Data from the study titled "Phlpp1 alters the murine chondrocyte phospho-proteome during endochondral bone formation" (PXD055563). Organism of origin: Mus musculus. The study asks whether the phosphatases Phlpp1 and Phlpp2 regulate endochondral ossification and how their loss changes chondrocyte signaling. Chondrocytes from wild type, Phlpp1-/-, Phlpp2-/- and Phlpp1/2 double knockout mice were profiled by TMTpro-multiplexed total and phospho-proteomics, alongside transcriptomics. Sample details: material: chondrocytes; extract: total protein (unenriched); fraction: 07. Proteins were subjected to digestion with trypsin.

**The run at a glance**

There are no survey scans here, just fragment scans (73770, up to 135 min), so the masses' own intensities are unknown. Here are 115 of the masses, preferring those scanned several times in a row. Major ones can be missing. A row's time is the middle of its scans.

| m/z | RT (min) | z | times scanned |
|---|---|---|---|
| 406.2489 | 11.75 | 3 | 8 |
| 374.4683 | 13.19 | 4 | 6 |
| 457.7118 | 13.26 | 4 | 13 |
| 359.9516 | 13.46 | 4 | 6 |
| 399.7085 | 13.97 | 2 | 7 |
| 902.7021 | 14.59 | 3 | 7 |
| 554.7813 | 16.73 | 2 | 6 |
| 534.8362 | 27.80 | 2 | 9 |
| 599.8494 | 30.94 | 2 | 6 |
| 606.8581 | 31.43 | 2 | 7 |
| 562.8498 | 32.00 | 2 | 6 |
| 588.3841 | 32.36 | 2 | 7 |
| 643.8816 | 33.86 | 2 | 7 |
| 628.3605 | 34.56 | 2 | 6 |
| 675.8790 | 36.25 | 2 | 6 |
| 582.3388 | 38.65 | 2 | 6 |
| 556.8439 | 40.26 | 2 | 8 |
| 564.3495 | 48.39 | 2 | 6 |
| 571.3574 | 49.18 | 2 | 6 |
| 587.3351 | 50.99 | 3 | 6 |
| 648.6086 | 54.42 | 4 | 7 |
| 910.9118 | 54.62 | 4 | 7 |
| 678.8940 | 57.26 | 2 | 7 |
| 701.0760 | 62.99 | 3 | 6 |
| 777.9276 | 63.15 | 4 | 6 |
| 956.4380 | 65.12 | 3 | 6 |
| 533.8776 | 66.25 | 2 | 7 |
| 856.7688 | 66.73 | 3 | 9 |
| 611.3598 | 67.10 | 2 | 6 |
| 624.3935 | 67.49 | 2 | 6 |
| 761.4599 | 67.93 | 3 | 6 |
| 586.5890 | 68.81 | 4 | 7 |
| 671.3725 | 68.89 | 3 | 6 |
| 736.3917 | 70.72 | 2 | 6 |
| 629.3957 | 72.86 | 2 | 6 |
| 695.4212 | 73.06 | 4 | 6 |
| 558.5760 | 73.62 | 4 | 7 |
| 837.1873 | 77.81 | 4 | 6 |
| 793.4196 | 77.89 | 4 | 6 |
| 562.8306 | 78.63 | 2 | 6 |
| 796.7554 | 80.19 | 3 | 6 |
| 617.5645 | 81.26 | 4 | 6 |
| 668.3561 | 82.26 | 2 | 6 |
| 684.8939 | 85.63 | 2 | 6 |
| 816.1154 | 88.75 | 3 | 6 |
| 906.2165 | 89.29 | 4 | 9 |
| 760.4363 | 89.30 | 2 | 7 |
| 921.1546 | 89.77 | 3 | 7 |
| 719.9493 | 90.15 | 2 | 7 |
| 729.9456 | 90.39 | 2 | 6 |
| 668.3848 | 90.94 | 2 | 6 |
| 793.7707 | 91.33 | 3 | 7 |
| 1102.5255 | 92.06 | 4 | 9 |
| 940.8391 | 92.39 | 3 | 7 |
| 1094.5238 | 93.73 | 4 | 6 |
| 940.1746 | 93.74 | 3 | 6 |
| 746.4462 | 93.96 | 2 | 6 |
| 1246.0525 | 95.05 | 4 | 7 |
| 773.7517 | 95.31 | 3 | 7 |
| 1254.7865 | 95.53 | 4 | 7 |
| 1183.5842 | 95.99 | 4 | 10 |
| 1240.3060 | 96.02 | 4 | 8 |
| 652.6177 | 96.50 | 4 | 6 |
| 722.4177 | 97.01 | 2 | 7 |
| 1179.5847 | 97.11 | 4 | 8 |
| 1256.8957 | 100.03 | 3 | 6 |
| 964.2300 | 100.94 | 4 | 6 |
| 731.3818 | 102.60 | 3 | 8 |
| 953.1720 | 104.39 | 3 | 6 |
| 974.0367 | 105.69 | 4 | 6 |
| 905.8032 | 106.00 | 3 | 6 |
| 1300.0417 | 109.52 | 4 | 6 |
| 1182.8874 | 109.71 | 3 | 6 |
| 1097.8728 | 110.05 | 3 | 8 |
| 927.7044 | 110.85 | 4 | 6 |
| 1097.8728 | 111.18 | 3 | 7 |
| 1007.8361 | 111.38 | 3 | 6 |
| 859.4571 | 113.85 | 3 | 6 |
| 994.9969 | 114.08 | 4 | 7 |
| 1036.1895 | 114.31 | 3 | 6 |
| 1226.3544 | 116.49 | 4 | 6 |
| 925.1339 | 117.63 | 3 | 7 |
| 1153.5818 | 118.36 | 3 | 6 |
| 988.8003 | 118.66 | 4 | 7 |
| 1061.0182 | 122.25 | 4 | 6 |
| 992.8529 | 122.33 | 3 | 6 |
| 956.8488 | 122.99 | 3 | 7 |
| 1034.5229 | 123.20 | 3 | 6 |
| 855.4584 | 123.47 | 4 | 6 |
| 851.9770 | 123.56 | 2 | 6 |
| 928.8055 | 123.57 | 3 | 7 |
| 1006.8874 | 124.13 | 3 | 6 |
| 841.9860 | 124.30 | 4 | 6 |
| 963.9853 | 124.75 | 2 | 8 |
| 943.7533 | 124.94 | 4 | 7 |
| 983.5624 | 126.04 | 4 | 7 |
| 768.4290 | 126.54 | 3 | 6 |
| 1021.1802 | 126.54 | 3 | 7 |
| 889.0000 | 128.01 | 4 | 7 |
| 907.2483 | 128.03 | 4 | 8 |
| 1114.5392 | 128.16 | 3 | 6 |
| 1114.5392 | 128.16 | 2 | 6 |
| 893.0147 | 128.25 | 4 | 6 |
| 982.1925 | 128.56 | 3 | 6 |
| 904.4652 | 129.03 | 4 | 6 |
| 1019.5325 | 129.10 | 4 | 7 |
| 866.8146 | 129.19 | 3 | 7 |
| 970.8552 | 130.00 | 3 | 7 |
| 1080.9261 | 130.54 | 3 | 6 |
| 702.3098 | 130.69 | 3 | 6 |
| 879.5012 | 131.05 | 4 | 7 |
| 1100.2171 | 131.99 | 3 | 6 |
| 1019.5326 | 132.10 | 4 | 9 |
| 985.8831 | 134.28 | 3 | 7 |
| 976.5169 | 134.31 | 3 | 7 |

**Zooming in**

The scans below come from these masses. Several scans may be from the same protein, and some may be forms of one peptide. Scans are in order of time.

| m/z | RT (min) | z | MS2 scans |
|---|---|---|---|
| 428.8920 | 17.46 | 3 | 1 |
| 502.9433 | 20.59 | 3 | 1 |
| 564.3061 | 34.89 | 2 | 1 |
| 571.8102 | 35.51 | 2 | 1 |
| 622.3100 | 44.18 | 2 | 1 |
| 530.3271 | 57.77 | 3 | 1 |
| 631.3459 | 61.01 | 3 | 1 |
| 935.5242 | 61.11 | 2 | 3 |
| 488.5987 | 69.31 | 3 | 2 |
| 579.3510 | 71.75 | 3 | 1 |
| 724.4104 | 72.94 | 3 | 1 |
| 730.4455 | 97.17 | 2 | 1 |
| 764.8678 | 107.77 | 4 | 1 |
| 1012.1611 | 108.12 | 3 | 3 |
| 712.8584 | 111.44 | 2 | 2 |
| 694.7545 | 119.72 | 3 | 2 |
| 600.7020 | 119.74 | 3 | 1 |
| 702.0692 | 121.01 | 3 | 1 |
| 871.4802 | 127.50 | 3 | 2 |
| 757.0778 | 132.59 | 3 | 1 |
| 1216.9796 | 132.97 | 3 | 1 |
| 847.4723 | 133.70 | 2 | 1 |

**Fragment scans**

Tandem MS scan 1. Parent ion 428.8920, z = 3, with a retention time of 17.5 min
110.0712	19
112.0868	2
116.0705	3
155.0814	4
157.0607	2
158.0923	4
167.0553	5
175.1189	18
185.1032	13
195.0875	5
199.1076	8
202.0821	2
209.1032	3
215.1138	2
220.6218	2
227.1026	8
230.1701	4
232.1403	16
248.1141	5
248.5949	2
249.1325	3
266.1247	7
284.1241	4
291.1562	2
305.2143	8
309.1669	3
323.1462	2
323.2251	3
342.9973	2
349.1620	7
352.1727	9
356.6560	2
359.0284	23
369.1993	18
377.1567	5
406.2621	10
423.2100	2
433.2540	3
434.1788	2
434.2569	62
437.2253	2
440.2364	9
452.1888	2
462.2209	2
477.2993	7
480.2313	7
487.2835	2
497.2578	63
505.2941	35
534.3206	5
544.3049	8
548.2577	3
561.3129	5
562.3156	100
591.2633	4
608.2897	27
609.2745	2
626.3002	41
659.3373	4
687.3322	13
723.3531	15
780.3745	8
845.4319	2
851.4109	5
Peak labels: y1+ 175.1189 | y2+ 232.1403 | y3+ 369.1993 | y3++ 185.1032 | y4+ 440.2364 | y4++ 220.6218 | y5+ 497.2578 | y5++ 249.1325 | y6+ 626.3002 | y7+ 723.3531 | y8+ 780.3745 | y9+ 851.4109 | b1+ 434.2569 | b2+ 505.2941 | b3+ 562.3156 | b6+ 845.4319 | y1-NH3+ 158.0923 | y2-NH3+ 215.1138 | y3-NH3+ 352.1727 | y5-NH3+ 480.2313 | y6-H2O+ 608.2897 | y6-NH3+ 609.2745 | b2-H2O+ 487.2835 | b3-H2O+ 544.3049 | a1+ 406.2621 | a2+ 477.2993 | a3+ 534.3206 | int(GP) 155.0814 | int(HG) 195.0875 | int(PE-CO) 199.1076 | int(AH) 209.1032 | int(PE) 227.1026 | int(GAH) 266.1247 | int(GPE) 284.1241 | int(GAHG) 323.1462 | imm. H 110.0712 | imm. R-NH3 112.0868 | cleaved tag 305.2143
Interpretation: [TMTpro]-EAGPEGAHGR - high
Protein: Alpha-taxilin (Txlna, Q6PAM1)

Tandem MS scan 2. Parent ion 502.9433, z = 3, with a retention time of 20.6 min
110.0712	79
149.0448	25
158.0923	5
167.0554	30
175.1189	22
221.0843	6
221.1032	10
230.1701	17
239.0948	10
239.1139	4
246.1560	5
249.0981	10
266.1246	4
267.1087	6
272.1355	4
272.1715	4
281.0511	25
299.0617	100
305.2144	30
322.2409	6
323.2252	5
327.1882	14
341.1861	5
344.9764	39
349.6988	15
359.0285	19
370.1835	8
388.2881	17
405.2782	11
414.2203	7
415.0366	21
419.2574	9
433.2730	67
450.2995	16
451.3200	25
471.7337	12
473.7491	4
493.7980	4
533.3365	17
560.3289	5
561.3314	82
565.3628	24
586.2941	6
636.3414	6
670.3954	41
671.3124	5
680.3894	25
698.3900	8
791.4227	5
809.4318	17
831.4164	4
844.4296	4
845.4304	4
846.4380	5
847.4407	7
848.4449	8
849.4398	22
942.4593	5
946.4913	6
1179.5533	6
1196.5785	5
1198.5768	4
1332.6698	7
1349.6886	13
Peak labels: y1+ 451.3200 | y2+ 565.3628 | y3+ 680.3894 | y4+ 809.4318 | y5+ 946.4913 | y5++ 473.7491 | b1+ 433.2730 | b2+ 561.3314 | b3+ 698.3900 | b3++ 349.6988 | b4++ 414.2203 | b5+ 942.4593 | b5++ 471.7337 | y4-H2O+ 791.4227 | b3-NH3++ 341.1861 | a1+ 405.2782 | a2+ 533.3365 | a3+ 670.3954 | int(HE-CO) 239.1139 | int(HE-H2O) 249.0981 | int(QH) 266.1246 | int(HE) 267.1087 | imm. H 110.0712 | cleaved tag 305.2144
Interpretation: [TMTpro]-QQHEDNK[TMTpro] - high
Protein: Unconventional myosin-IXb (Myo9b, Q9QY06)

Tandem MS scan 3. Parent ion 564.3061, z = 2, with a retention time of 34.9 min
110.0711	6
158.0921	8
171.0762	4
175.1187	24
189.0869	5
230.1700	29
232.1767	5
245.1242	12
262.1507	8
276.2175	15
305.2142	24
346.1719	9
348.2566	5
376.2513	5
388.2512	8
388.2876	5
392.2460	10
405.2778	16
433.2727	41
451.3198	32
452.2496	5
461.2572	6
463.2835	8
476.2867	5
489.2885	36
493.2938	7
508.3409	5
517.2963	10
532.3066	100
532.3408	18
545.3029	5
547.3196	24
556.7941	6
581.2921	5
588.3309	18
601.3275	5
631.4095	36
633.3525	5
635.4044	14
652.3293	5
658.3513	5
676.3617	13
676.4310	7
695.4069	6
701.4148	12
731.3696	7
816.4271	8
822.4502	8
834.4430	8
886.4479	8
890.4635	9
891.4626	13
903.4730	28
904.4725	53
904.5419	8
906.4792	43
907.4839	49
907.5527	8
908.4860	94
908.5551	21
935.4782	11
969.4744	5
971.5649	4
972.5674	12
Peak labels: y1+ 175.1187 | y2+ 262.1507 | y4+ 476.2867 | y5+ 547.3196 | y6+ 676.3617 | b1+ 452.2496 | b2+ 581.2921 | b3+ 652.3293 | y1-NH3+ 158.0921 | y2-NH3+ 245.1242 | y3-NH3+ 346.1719 | y6-H2O+ 658.3513 | b2-CH4SO+ 517.2963 | b3-CH4SO+ 588.3309 | b4-CH4SO+ 701.4148 | b6-H2O+ 935.4782 | precursor-CH4SO++ 532.3066 | cleaved tag 305.2142
Interpretation: [TMTpro]-M[Oxidation]EALTSR - fairly high
Protein: Prolyl 4-hydroxylase subunit alpha-2 (P4ha2, Q60716)

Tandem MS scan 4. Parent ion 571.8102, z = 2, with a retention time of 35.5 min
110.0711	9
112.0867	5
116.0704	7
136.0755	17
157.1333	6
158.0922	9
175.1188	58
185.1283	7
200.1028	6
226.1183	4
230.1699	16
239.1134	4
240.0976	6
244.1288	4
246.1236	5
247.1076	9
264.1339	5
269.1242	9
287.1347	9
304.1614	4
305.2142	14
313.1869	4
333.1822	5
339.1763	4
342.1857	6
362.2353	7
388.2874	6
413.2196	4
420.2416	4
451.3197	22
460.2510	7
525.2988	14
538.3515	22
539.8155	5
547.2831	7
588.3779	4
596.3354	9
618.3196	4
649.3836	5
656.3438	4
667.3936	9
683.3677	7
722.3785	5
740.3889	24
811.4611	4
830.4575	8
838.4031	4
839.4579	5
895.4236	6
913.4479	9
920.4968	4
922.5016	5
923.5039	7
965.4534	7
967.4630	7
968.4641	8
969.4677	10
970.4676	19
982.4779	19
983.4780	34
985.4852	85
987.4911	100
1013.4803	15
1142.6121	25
Peak labels: y1+ 175.1188 | y2+ 304.1614 | y4+ 460.2510 | y5+ 547.2831 | y6+ 618.3196 | b1+ 362.2353 | b2+ 525.2988 | b3+ 596.3354 | b4+ 683.3677 | b5+ 740.3889 | b6+ 839.4579 | y1-NH3+ 158.0922 | y2-NH3+ 287.1347 | b5-H2O+ 722.3785 | a6+ 811.4611 | precursor+ 1142.6121 | int(SGV-H2O) 226.1183 | int(SGV) 244.1288 | imm. R-NH3 112.0867 | imm. Y 136.0755 | cleaved tag 305.2142
Interpretation: [TMTpro]-GYASGVER - high
Protein: Unconventional myosin-IXb (Myo9b, Q9QY06)

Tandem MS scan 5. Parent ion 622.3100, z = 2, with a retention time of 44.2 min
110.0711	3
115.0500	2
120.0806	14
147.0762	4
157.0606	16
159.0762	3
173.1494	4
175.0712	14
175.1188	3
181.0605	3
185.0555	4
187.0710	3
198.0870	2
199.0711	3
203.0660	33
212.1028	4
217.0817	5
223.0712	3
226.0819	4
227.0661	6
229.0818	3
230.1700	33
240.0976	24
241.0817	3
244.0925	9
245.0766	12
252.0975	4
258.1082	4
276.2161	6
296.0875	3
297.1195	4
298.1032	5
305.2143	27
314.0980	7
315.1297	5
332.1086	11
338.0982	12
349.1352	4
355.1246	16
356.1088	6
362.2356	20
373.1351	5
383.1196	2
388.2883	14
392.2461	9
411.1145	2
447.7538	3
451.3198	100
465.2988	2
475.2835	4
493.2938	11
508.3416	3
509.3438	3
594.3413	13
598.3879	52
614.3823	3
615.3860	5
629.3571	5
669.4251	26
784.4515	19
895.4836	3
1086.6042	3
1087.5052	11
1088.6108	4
Peak labels: y1+ 451.3198 | y2+ 598.3879 | y3+ 669.4251 | y4+ 784.4515 | b2+ 203.0660 | b3+ 332.1086 | y5-NH3+ 895.4836 | y5-H2O++ 447.7538 | b2-H2O+ 185.0555 | b3-H2O+ 314.0980 | a2+ 175.0712 | int(DA-CO) 159.0762 | int(DA) 187.0710 | int(DE-CO) 217.0817 | int(DE-H2O) 227.0661 | int(EQ-H2O) 240.0976 | int(QD) 244.0925 | int(DE) 245.0766 | int(EQ) 258.1082 | int(QDA) 315.1297 | int(DEQ-H2O) 355.1246 | int(DEQ) 373.1351 | imm. F 120.0806 | cleaved tag 305.2143
Interpretation: SDEQDAFK[TMTpro] - high
Protein: a variant or close relative of Prolyl 4-hydroxylase subunit alpha-2 (P4ha2, Q60716)

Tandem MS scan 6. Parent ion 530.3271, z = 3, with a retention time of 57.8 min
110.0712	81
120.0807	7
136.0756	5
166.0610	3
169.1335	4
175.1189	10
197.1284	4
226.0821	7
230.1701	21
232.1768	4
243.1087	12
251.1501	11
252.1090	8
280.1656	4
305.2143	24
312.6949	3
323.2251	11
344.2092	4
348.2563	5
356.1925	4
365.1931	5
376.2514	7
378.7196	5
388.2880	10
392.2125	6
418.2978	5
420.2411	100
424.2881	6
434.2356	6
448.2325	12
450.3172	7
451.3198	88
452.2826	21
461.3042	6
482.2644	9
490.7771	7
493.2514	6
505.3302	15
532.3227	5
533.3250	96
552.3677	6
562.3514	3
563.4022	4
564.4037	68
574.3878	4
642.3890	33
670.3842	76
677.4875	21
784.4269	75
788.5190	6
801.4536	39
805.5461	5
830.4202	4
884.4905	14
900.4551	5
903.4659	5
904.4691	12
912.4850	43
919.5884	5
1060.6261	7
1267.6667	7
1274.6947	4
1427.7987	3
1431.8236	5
Peak labels: y1+ 451.3198 | y2+ 564.4037 | y3+ 677.4875 | y4+ 805.5461 | y5+ 919.5884 | b1+ 420.2411 | b2+ 533.3250 | b3+ 670.3842 | b4+ 784.4269 | b5+ 912.4850 | y4-NH3+ 788.5190 | b5-NH3++ 448.2325 | a2+ 505.3302 | a3+ 642.3890 | a5+ 884.4905 | int(NQ) 243.1087 | int(LH) 251.1501 | int(HN) 252.1090 | int(NQI) 356.1925 | int(LHN) 365.1931 | int(LHNQ) 493.2514 | imm. H 110.0712 | cleaved tag 305.2143
Interpretation: [TMTpro]-DLHNQIIK[TMTpro] - high
Protein: Unconventional myosin-IXb (Myo9b, Q9QY06)

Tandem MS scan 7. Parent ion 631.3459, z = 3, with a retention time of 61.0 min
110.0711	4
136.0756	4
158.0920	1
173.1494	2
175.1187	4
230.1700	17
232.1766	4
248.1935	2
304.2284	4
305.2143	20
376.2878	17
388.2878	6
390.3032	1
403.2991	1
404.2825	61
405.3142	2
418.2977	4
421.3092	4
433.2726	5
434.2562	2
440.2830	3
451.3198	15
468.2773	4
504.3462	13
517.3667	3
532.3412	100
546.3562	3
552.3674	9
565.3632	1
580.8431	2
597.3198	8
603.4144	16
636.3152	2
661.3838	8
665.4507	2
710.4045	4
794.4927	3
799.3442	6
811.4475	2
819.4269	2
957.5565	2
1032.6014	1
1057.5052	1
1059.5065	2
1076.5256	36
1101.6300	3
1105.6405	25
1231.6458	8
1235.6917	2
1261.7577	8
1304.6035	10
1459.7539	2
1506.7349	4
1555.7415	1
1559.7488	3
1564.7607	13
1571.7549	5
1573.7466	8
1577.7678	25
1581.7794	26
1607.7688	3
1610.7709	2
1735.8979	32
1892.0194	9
Peak labels: y1+ 451.3198 | y2+ 552.3674 | y9+ 1231.6458 | y11+ 1459.7539 | b1+ 433.2726 | b2+ 546.3562 | b3+ 661.3838 | precursor+ 1892.0194 | cleaved tag 305.2143
Interpretation: [TMTpro]-QLDAGEEATVTK[TMTpro] plus a sodium ion in place of a proton (+21.982 Da), site not determined - low
Protein: Prolyl 4-hydroxylase subunit alpha-2 (P4ha2, Q60716), if the peptide is right

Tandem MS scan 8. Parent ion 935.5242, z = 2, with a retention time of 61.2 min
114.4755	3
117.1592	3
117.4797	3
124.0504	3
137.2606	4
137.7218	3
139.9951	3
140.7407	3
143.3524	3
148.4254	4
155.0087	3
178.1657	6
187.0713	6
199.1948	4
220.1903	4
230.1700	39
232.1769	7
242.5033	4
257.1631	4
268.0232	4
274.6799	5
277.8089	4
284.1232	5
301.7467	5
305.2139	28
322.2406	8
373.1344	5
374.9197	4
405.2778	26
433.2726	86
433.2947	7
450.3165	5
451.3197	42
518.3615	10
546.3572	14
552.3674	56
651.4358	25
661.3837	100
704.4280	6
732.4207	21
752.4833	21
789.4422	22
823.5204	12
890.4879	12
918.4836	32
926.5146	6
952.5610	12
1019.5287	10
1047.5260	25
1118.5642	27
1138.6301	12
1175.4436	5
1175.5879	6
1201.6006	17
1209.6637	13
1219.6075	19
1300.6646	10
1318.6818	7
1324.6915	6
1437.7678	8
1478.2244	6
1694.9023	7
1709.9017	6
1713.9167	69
Peak labels: y1+ 451.3197 | y2+ 552.3674 | y3+ 651.4358 | y4+ 752.4833 | y5+ 823.5204 | y6+ 952.5610 | y8+ 1138.6301 | y9+ 1209.6637 | y10+ 1324.6915 | y11+ 1437.7678 | b1+ 433.2726 | b2+ 546.3572 | b3+ 661.3837 | b4+ 732.4207 | b5+ 789.4422 | b6+ 918.4836 | b7+ 1047.5260 | b8+ 1118.5642 | b9+ 1219.6075 | b10+ 1318.6818 | b9-H2O+ 1201.6006 | b10-H2O+ 1300.6646 | a1+ 405.2778 | a2+ 518.3615 | a4+ 704.4280 | a6+ 890.4879 | a7+ 1019.5287 | precursor-H2O++ 926.5146 | int(DA) 187.0713 | int(DAGE) 373.1344 | cleaved tag 305.2139
Interpretation: [TMTpro]-QLDAGEEATVTK[TMTpro] - high
Protein: Prolyl 4-hydroxylase subunit alpha-2 (P4ha2, Q60716)

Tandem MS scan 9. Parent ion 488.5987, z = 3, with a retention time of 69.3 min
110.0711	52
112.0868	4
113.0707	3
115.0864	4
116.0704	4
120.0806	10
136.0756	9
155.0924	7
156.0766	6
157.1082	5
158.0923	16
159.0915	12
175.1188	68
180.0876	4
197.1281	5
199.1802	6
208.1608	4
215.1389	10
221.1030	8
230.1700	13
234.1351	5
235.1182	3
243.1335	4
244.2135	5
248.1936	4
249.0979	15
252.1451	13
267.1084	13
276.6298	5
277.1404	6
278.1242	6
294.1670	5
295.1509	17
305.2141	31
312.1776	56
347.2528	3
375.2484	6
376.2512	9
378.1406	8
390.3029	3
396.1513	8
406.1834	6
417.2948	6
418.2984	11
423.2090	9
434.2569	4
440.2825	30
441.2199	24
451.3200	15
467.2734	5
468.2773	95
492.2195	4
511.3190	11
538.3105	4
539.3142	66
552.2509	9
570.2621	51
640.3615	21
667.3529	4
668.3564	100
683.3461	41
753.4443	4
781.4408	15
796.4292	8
Peak labels: y1+ 175.1188 | y2+ 312.1776 | y3+ 441.2199 | y4+ 570.2621 | y5+ 683.3461 | y6+ 796.4292 | b1+ 468.2773 | b2+ 539.3142 | b3+ 668.3564 | b4+ 781.4408 | y1-H2O+ 157.1082 | y1-NH3+ 158.0923 | y2-H2O+ 294.1670 | y2-NH3+ 295.1509 | y3-H2O+ 423.2090 | y4-H2O+ 552.2509 | y4-H2O++ 276.6298 | a1+ 440.2825 | a2+ 511.3190 | a3+ 640.3615 | a4+ 753.4443 | int(EL-CO) 215.1389 | int(EL) 243.1335 | int(EH-H2O) 249.0979 | int(EH) 267.1084 | int(EEH-H2O) 378.1406 | int(EEH) 396.1513 | imm. H 110.0711 | imm. R-NH3 112.0868 | imm. Y 136.0756 | cleaved tag 305.2141
Interpretation: [TMTpro]-YAELLEEHR - high
Protein: Alpha-taxilin (Txlna, Q6PAM1)

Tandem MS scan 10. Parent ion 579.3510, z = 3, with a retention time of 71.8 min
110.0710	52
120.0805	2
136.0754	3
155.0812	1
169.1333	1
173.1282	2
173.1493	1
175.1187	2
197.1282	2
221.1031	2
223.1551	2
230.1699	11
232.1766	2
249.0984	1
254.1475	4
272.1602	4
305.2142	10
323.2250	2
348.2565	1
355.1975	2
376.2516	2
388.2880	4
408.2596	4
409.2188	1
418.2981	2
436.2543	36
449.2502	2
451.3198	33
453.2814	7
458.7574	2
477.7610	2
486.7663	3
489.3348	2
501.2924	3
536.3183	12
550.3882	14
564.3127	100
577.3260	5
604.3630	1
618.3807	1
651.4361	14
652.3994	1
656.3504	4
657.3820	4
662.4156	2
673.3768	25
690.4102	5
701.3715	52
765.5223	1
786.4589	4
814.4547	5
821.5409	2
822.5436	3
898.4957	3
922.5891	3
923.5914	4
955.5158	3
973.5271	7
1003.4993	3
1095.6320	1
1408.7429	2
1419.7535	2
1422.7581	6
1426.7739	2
Peak labels: y1+ 451.3198 | y2+ 550.3882 | y3+ 651.4361 | y5+ 821.5409 | y6+ 922.5891 | b1+ 436.2543 | b2+ 564.3127 | b3+ 701.3715 | b4+ 814.4547 | b6++ 486.7663 | y6-NH3++ 453.2814 | b5-H2O++ 449.2502 | b6-H2O++ 477.7610 | a1+ 408.2596 | a2+ 536.3183 | a3+ 673.3768 | a4+ 786.4589 | int(ITG-H2O) 254.1475 | int(ITG) 272.1602 | int(HITG) 409.2188 | imm. H 110.0710 | cleaved tag 305.2142
Interpretation: [TMTpro]-MQHITGLTVK[TMTpro] - high
Protein: Prolyl 4-hydroxylase subunit alpha-2 (P4ha2, Q60716)

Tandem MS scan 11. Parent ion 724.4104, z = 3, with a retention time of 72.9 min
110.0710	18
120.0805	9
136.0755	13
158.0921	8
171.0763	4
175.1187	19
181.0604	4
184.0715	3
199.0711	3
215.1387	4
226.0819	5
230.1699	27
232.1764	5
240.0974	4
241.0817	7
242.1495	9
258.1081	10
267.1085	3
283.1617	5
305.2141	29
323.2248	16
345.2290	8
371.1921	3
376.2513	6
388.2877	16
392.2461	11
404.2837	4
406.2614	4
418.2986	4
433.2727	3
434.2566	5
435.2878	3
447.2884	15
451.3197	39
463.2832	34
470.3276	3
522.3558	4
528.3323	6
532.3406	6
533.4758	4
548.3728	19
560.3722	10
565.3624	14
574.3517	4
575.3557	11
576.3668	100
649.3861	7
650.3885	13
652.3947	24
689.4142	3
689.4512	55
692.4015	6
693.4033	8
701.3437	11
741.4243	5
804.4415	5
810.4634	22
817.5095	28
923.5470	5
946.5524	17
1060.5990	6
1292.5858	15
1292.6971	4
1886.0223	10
Peak labels: y1+ 451.3197 | y2+ 565.3624 | y3+ 652.3947 | y5+ 810.4634 | y6+ 923.5470 | b1+ 392.2461 | b2+ 463.2832 | b3+ 576.3668 | b4+ 689.4512 | b5+ 817.5095 | b6+ 946.5524 | b7+ 1060.5990 | a2+ 435.2878 | a3+ 548.3728 | int(TL) 215.1387 | int(QE-H2O) 240.0974 | int(LQ) 242.1495 | int(QE) 258.1081 | int(LQE) 371.1921 | cleaved tag 305.2141
Interpretation: [TMTpro]-SAILQENSTLSASNK[TMTpro] - high
Protein: Ubiquitin carboxyl-terminal hydrolase 3 (Usp3, Q91W36)

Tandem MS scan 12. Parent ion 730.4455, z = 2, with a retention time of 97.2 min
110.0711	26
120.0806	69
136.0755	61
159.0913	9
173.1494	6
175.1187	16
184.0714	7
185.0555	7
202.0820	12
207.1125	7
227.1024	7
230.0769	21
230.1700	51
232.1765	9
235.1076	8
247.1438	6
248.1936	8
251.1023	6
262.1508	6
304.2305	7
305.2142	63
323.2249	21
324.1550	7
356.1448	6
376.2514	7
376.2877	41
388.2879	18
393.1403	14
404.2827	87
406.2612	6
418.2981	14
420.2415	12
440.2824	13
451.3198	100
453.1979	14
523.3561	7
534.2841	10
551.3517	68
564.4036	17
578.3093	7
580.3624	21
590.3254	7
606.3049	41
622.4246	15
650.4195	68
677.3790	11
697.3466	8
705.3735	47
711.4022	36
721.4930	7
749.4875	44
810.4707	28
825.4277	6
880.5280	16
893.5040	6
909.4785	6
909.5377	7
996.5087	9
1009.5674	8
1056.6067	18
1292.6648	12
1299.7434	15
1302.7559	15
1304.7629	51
Peak labels: y1+ 451.3198 | y2+ 580.3624 | y3+ 711.4022 | y4+ 810.4707 | y5+ 909.5377 | y6+ 1056.6067 | b1+ 404.2827 | b2+ 551.3517 | b3+ 650.4195 | b4+ 749.4875 | b5+ 880.5280 | b6+ 1009.5674 | a1+ 376.2877 | a2+ 523.3561 | a3+ 622.4246 | a4+ 721.4930 | int(FV) 247.1438 | imm. F 120.0806 | cleaved tag 305.2142
Interpretation: [TMTpro]-VFVVMEK[TMTpro] - high
Protein: Serine/threonine-protein kinase D1 (Prkd1, Q62101) (or a close relative)

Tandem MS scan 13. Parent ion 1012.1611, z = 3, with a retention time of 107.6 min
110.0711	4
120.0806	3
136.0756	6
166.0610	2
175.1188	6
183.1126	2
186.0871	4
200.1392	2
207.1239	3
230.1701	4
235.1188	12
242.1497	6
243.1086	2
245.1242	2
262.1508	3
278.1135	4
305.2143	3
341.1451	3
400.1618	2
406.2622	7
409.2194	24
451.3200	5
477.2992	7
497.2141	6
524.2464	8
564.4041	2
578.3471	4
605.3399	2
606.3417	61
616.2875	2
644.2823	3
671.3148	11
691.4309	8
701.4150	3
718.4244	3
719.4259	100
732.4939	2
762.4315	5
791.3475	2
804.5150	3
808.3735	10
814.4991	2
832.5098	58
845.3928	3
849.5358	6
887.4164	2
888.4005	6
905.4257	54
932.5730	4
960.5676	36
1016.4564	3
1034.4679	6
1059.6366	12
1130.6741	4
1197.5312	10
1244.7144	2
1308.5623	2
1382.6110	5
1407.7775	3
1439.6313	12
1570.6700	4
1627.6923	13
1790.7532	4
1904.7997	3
Peak labels: y1+ 175.1188 | y2+ 262.1508 | y3+ 409.2194 | y4+ 524.2464 | y5+ 671.3148 | y6+ 808.3735 | y7+ 905.4257 | y8+ 1034.4679 | y9+ 1197.5312 | y11+ 1382.6110 | y12+ 1439.6313 | y13+ 1570.6700 | y14+ 1627.6923 | y15+ 1790.7532 | y16+ 1904.7997 | b1+ 406.2622 | b2+ 477.2992 | b3+ 606.3417 | b4+ 719.4259 | b5+ 832.5098 | b6+ 960.5676 | b7+ 1059.6366 | b8+ 1130.6741 | b9+ 1244.7144 | b10+ 1407.7775 | y2-NH3+ 245.1242 | y6-NH3+ 791.3475 | y7-H2O+ 887.4164 | y7-NH3+ 888.4005 | y8-H2O+ 1016.4564 | y10-NH3+ 1308.5623 | b4-H2O+ 701.4150 | b5-H2O+ 814.4991 | a3+ 578.3471 | a4+ 691.4309 | a5+ 804.5150 | a6+ 932.5730 | int(AN) 186.0871 | int(PH-CO) 207.1239 | int(PH) 235.1188 | int(LQ) 242.1497 | int(GGQ) 243.1086 | int(NY) 278.1135 | int(HFD) 400.1618 | int(PHFD) 497.2141 | int(PHFDF) 644.2823 | imm. H 110.0711 | imm. F 120.0806 | imm. Y 136.0756 | cleaved tag 305.2143
Interpretation: [TMTpro]-TAELLQVANYGMGGQYEPHFDFSR - high
Protein: Prolyl 4-hydroxylase subunit alpha-2 (P4ha2, Q60716)

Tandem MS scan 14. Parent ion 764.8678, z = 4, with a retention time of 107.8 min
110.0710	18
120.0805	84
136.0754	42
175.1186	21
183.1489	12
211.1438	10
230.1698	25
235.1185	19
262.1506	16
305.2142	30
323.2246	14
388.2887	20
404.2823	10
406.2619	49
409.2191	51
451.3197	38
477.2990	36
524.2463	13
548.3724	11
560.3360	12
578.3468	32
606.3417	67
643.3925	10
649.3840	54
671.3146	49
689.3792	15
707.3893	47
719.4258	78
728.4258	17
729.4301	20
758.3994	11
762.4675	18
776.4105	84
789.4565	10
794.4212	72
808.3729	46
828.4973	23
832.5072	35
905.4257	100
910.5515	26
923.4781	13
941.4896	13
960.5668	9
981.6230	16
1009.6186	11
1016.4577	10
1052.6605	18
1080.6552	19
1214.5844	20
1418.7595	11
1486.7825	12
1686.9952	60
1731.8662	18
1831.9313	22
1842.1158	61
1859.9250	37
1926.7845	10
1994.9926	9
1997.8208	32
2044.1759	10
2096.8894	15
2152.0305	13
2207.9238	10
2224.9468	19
Peak labels: -
Interpretation: no reliable match

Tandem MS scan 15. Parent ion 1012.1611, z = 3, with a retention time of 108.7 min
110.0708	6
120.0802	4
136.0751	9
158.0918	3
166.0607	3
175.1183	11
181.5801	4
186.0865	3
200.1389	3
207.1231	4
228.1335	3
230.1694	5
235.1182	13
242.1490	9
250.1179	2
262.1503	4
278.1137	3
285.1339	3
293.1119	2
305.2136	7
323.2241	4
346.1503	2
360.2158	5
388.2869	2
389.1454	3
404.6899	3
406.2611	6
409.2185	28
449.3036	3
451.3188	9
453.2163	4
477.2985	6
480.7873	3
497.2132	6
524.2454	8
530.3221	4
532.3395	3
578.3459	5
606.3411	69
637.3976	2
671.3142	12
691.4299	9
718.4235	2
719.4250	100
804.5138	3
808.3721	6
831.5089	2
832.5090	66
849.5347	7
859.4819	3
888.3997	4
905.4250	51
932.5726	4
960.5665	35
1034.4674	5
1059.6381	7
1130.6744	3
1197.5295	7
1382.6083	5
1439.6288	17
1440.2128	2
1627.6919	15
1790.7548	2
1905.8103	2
Same precursor as scan 13. Recurring here: scan 13's y6+, y7+, y8+, y9+, y11+, y12+, y14+ and y15+.
Peak labels: y1+ 175.1183 | y2+ 262.1503 | y3+ 409.2185 | y4+ 524.2454 | y5+ 671.3142 | y6+ 808.3721 | y6++ 404.6899 | y7+ 905.4250 | y7++ 453.2163 | y8+ 1034.4674 | y9+ 1197.5295 | y11+ 1382.6083 | y12+ 1439.6288 | y14+ 1627.6919 | y15+ 1790.7548 | b1+ 406.2611 | b2+ 477.2985 | b3+ 606.3411 | b4+ 719.4250 | b5+ 832.5090 | b6+ 960.5665 | b7+ 1059.6381 | b8+ 1130.6744 | y1-NH3+ 158.0918 | y7-NH3+ 888.3997 | a2+ 449.3036 | a3+ 578.3459 | a4+ 691.4299 | a5+ 804.5138 | a6+ 932.5726 | int(AN) 186.0865 | int(QV-CO) 200.1389 | int(PH-CO) 207.1231 | int(QV) 228.1335 | int(PH) 235.1182 | int(LQ) 242.1490 | int(NY-CO) 250.1179 | int(NY) 278.1137 | int(HF) 285.1339 | int(YE) 293.1119 | int(PHFD) 497.2132 | imm. H 110.0708 | imm. F 120.0802 | imm. Y 136.0751 | cleaved tag 305.2136
Interpretation: [TMTpro]-TAELLQVANYGMGGQYEPHFDFSR - high
Protein: Prolyl 4-hydroxylase subunit alpha-2 (P4ha2, Q60716)

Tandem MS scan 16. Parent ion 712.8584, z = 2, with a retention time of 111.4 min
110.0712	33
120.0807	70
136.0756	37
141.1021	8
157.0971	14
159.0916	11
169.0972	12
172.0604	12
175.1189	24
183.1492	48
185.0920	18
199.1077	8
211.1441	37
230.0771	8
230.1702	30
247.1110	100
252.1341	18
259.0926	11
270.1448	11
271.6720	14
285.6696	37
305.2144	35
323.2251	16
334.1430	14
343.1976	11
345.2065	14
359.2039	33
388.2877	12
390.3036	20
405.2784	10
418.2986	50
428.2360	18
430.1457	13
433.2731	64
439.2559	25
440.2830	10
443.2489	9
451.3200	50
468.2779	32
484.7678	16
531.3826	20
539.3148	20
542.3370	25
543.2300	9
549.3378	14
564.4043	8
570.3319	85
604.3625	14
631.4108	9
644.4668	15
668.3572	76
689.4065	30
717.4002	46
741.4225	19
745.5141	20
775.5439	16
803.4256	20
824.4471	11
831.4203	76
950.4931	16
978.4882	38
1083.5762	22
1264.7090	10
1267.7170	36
Peak labels: y2+ 247.1110 | y3+ 334.1430 | b1+ 468.2779 | b2+ 539.3148 | b3+ 668.3572 | b4+ 831.4203 | b5+ 978.4882 | a1+ 440.2830 | a4+ 803.4256 | a5+ 950.4931 | imm. F 120.0807 | imm. Y 136.0756 | cleaved tag 305.2144
Interpretation: [TMTpro]-YAEYFISPM - high
Protein: Importin-5 (Ipo5, Q8BKC5)

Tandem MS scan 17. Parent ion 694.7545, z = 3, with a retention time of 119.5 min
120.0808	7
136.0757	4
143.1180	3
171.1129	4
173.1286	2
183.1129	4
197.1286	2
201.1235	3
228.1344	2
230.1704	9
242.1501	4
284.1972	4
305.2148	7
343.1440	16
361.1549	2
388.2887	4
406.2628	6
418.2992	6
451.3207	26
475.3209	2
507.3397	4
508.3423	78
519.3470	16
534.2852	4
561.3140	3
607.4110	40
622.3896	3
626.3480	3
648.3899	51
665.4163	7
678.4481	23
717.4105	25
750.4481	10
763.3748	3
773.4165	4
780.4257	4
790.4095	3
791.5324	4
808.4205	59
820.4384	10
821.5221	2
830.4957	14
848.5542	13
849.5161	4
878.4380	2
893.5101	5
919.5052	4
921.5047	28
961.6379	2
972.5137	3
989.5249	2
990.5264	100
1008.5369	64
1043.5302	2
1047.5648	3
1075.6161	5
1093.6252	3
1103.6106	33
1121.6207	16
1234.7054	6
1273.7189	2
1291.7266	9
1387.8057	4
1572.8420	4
Peak labels: y1+ 451.3207 | y2+ 508.3423 | y3+ 607.4110 | y4+ 678.4481 | y5+ 791.5324 | y6+ 848.5542 | y7+ 961.6379 | b1+ 406.2628 | b2+ 519.3470 | b3+ 648.3899 | b4+ 808.4205 | b5+ 921.5047 | b6+ 1008.5369 | b7+ 1121.6207 | b8+ 1234.7054 | b9+ 1291.7266 | y13-NH3++ 830.4957 | b4-H2O+ 790.4095 | b6-H2O+ 990.5264 | b7-H2O+ 1103.6106 | b9-H2O+ 1273.7189 | a4+ 780.4257 | a5+ 893.5101 | a7+ 1093.6252 | int(IG-CO) 143.1180 | int(IG) 171.1129 | int(IS-CO) 173.1286 | int(IS-H2O) 183.1129 | int(IS) 201.1235 | int(AVG) 228.1344 | int(GLA) 242.1501 | int(LIG) 284.1972 | int(C[Carbamidomethyl]IS-H2O) 343.1440 | int(C[Carbamidomethyl]IS) 361.1549 | cleaved tag 305.2148
Interpretation: [TMTpro]-TIEC[Carbamidomethyl]ISLIGLAVGK[TMTpro] - high
Protein: Importin-5 (Ipo5, Q8BKC5)

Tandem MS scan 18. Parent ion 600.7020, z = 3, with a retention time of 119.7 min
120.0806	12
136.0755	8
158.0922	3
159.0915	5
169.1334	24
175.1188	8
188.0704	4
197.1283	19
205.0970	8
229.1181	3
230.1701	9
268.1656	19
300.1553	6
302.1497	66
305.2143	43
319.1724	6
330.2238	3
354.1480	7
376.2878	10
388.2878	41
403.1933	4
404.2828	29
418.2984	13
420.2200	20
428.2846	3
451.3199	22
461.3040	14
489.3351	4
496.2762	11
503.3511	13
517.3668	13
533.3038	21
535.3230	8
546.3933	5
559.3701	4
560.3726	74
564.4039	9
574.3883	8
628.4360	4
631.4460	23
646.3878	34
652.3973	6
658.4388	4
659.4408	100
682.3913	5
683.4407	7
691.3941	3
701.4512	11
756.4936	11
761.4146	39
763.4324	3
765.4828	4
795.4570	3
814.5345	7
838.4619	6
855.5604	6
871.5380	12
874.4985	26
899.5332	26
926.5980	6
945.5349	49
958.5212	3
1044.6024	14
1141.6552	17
Peak labels: y1+ 175.1188 | y3+ 319.1724 | y4+ 420.2200 | y5+ 533.3038 | y6+ 646.3878 | y7+ 761.4146 | y8+ 874.4985 | y9+ 945.5349 | y10+ 1044.6024 | y11+ 1141.6552 | b1+ 404.2828 | b2+ 503.3511 | b3+ 560.3726 | b4+ 659.4408 | b5+ 756.4936 | b6+ 855.5604 | b7+ 926.5980 | y1-NH3+ 158.0922 | y4-NH3+ 403.1933 | a1+ 376.2878 | a4+ 631.4460 | int(VP-CO) 169.1334 | int(VP) 197.1283 | int(LD) 229.1181 | int(PVA) 268.1656 | int(ALD) 300.1553 | int(PVALD) 496.2762 | cleaved tag 305.2143
Interpretation: [TMTpro]-VVGVPVALDLITSGR - high
Protein: Peroxisomal bifunctional enzyme (Ehhadh, Q9DBM2)

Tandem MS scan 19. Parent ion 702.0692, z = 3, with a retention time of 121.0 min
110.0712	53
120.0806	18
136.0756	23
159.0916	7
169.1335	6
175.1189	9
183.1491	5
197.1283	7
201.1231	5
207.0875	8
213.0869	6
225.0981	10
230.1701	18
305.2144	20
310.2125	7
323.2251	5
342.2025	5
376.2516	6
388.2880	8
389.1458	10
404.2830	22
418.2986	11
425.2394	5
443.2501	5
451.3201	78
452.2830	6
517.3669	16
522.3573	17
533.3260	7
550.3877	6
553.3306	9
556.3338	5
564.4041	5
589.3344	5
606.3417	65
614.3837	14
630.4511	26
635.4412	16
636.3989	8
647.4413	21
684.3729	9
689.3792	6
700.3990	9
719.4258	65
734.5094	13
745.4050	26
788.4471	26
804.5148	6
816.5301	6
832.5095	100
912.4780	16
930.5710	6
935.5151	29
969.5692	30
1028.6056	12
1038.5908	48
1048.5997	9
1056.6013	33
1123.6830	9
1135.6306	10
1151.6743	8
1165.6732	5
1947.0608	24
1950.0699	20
Peak labels: y1+ 451.3201 | y2+ 614.3837 | y4+ 788.4471 | y5+ 935.5151 | y6+ 1048.5997 | y7+ 1135.6306 | b1+ 404.2830 | b3+ 606.3417 | b4+ 719.4258 | b5+ 832.5095 | b6+ 969.5692 | b7+ 1056.6013 | y3-H2O++ 342.2025 | b7-H2O+ 1038.5908 | b8-H2O+ 1151.6743 | a5+ 804.5148 | a7+ 1028.6056 | int(SI) 201.1231 | int(HS-H2O) 207.0875 | int(HS) 225.0981 | imm. H 110.0712 | imm. F 120.0806 | imm. Y 136.0756 | cleaved tag 305.2144
Interpretation: [TMTpro]-VSDILHSIFSSYK[TMTpro] - high
Protein: Importin-5 (Ipo5, Q8BKC5)

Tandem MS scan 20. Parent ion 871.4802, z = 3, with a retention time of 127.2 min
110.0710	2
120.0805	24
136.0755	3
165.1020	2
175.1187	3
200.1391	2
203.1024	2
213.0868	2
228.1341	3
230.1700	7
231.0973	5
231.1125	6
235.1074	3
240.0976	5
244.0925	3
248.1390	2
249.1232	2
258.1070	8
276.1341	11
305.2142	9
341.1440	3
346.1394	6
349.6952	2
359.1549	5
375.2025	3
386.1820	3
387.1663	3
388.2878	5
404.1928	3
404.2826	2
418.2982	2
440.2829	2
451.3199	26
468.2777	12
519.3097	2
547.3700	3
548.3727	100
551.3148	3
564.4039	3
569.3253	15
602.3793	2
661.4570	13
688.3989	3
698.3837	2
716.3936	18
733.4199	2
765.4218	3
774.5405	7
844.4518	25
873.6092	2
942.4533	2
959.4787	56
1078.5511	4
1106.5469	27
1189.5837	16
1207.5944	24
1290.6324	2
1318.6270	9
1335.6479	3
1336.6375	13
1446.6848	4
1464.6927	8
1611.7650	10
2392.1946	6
Peak labels: y1+ 451.3199 | y2+ 548.3727 | y3+ 661.4570 | y4+ 774.5405 | y5+ 873.6092 | b1+ 468.2777 | b2+ 569.3253 | b3+ 716.3936 | b4+ 844.4518 | b5+ 959.4787 | b6+ 1106.5469 | b7+ 1207.5944 | b8+ 1336.6375 | b9+ 1464.6927 | b10+ 1611.7650 | b2-H2O+ 551.3148 | b3-H2O+ 698.3837 | b5-NH3+ 942.4533 | b7-H2O+ 1189.5837 | b8-H2O+ 1318.6270 | b9-H2O+ 1446.6848 | a1+ 440.2829 | a3+ 688.3989 | a6+ 1078.5511 | int(QV-CO) 200.1391 | int(TE-CO) 203.1024 | int(TE-H2O) 213.0868 | int(QV) 228.1341 | int(TE) 231.0973 | int(TF-H2O) 231.1125 | int(EQ-H2O) 240.0976 | int(QD) 244.0925 | int(FQ-CO) 248.1390 | int(TF) 249.1232 | int(EQ) 258.1070 | int(FQ) 276.1341 | int(TEQ-H2O) 341.1440 | int(TEQ) 359.1549 | int(FQV) 375.2025 | int(QFQ) 404.1928 | imm. F 120.0805 | imm. Y 136.0755 | cleaved tag 305.2142
Interpretation: [TMTpro]-YTFQDFTEQFQVLLPK[TMTpro] - high
Protein: Unconventional myosin-IXb (Myo9b, Q9QY06)

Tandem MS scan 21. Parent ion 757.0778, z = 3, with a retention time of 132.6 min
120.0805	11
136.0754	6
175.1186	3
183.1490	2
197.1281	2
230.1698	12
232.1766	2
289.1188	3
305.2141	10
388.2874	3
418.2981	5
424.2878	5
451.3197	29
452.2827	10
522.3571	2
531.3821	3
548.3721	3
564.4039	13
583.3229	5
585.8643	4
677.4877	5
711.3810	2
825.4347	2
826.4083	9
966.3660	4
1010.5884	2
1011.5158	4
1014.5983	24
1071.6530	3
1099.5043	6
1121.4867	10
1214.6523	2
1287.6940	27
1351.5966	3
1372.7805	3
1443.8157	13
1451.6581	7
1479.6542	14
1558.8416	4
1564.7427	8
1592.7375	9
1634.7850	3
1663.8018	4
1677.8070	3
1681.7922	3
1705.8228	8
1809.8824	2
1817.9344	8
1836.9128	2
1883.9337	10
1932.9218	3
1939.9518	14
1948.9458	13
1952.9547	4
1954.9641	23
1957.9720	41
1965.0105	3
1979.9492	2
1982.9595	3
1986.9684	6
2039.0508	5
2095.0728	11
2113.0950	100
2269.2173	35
Peak labels: -
Interpretation: none found

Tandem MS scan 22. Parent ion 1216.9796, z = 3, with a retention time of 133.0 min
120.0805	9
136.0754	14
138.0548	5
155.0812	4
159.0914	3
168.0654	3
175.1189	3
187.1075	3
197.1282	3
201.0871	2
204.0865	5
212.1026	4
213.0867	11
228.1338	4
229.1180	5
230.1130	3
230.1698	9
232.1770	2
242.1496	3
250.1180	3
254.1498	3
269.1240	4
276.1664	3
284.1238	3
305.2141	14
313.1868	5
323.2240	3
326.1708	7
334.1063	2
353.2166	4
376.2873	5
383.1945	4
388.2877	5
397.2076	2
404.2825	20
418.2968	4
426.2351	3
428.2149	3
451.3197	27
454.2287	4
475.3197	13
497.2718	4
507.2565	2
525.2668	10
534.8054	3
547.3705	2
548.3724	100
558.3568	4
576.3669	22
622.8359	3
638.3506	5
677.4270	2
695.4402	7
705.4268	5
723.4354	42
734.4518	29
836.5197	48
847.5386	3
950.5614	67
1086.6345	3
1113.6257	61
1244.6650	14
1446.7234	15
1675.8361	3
Peak labels: y1+ 451.3197 | y2+ 548.3724 | y3+ 734.4518 | y4+ 847.5386 | b1+ 404.2825 | b2+ 475.3197 | b3+ 576.3669 | b4+ 723.4354 | b5+ 836.5197 | b6+ 950.5614 | b7+ 1113.6257 | b8+ 1244.6650 | b10+ 1446.7234 | b3-H2O+ 558.3568 | b4-H2O+ 705.4268 | a1+ 376.2873 | a4+ 695.4402 | int(EA) 201.0871 | int(GAT-H2O) 212.1026 | int(PD) 213.0867 | int(LN) 228.1338 | int(VE) 229.1180 | int(GAT) 230.1130 | int(LGA) 242.1496 | int(LGAA) 313.1868 | int(PDL) 326.1708 | int(MSD) 334.1063 | int(PDLG) 383.1945 | int(PDLGA) 454.2287 | int(PDLGAA) 525.2668 | imm. F 120.0805 | imm. Y 136.0754 | imm. W 159.0914 | cleaved tag 305.2141
Interpretation: [TMTpro]-VATFLNYMSDVEAGGATVFPDLGAAIWPK[TMTpro] - fairly high
Protein: Prolyl 4-hydroxylase subunit alpha-2 (P4ha2, Q60716)

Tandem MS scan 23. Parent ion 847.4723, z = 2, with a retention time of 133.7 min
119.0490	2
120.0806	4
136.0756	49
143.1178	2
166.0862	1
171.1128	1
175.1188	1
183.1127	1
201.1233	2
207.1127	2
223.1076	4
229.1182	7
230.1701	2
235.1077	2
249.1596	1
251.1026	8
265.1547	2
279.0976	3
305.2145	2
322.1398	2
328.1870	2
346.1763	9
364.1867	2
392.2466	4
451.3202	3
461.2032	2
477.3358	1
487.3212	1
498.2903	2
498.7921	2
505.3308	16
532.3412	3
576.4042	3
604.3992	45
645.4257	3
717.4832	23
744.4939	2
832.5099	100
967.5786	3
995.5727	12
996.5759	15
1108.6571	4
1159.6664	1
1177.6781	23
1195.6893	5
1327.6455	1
Peak labels: y1+ 166.0862 | y2+ 265.1547 | b1+ 392.2466 | b2+ 505.3308 | b3+ 604.3992 | b4+ 717.4832 | b5+ 832.5099 | b6+ 995.5727 | b7+ 1108.6571 | b8+ 1195.6893 | b2-H2O+ 487.3212 | b8-H2O+ 1177.6781 | a2+ 477.3358 | a3+ 576.4042 | a6+ 967.5786 | int(AV-CO) 143.1178 | int(AV) 171.1128 | int(LS-H2O) 183.1127 | int(LS) 201.1233 | int(YA-CO) 207.1127 | int(SY-CO) 223.1076 | int(LD) 229.1182 | int(YA) 235.1077 | int(SY) 251.1026 | int(DY) 279.0976 | int(SYA) 322.1398 | int(VLD) 328.1870 | int(YLS-H2O) 346.1763 | int(YLS) 364.1867 | imm. F 120.0806 | imm. Y 136.0756 | cleaved tag 305.2145 | b6+ isotope 996.5759
Interpretation: [TMTpro]-SLVLDYLSYAVF - high
Protein: Prolyl 4-hydroxylase subunit alpha-2 (P4ha2, Q60716)

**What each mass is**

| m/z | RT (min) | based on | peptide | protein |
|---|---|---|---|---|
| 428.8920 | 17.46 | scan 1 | [TMTpro]-EAGPEGAHGR | Txlna |
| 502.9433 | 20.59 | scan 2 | [TMTpro]-QQHEDNK[TMTpro] | Myo9b |
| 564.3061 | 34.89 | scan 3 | [TMTpro]-M[Oxidation]EALTSR | P4ha2 |
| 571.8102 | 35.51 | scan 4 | [TMTpro]-GYASGVER | Myo9b |
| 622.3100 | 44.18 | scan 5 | SDEQDAFK[TMTpro] | a variant or close relative of P4ha2 |
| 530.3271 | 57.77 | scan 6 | [TMTpro]-DLHNQIIK[TMTpro] | Myo9b |
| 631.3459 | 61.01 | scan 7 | [TMTpro]-QLDAGEEATVTK[TMTpro] with a sodium ion in place of a proton (+21.982 Da); the site is not settled (only a guess) | P4ha2, if the peptide is right |
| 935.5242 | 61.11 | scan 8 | [TMTpro]-QLDAGEEATVTK[TMTpro] | P4ha2 |
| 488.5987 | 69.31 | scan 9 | [TMTpro]-YAELLEEHR | Txlna |
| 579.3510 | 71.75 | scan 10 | [TMTpro]-MQHITGLTVK[TMTpro] | P4ha2 |
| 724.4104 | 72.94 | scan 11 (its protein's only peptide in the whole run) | [TMTpro]-SAILQENSTLSASNK[TMTpro] | Usp3 (rests on one peptide) |
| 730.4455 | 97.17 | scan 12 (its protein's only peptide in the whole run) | [TMTpro]-VFVVMEK[TMTpro] | Prkd1 (or a close relative) (rests on one peptide) |
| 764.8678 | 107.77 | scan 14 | not assigned | - |
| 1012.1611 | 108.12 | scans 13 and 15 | [TMTpro]-TAELLQVANYGMGGQYEPHFDFSR | P4ha2 |
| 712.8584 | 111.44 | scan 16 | [TMTpro]-YAEYFISPM | Ipo5 |
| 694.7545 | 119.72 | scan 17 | [TMTpro]-TIEC[Carbamidomethyl]ISLIGLAVGK[TMTpro] | Ipo5 |
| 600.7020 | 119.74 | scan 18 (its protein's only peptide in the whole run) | [TMTpro]-VVGVPVALDLITSGR | Ehhadh (rests on one peptide) |
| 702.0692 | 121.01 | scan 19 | [TMTpro]-VSDILHSIFSSYK[TMTpro] | Ipo5 |
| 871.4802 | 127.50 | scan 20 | [TMTpro]-YTFQDFTEQFQVLLPK[TMTpro] | Myo9b |
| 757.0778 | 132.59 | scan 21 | not assigned | - |
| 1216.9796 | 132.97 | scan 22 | [TMTpro]-VATFLNYMSDVEAGGATVFPDLGAAIWPK[TMTpro] | P4ha2 |
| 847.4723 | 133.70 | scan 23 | [TMTpro]-SLVLDYLSYAVF | P4ha2 |

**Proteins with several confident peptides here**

- Scans 1 and 9: 2 peptides of Alpha-taxilin (Txlna, Q6PAM1). These scans cover residues 24-33 and 196-204 of its 554 residues.
- Scans 2, 4, 6 and 20: 4 peptides of Unconventional myosin-IXb (Myo9b, Q9QY06). These scans cover residues 263-270, 613-619, 741-748 and 893-908 of its 2114 residues.
- Scans 3, 5, 8, 10, 13, 15, 22 and 23: 7 peptides of Prolyl 4-hydroxylase subunit alpha-2 (P4ha2, Q60716) or of its close relatives. Scan 7 may belong here too.
- Scans 16, 17 and 19: 3 peptides of Importin-5 (Ipo5, Q8BKC5). These scans cover residues 557-570, 842-854 and 902-910 of its 1097 residues.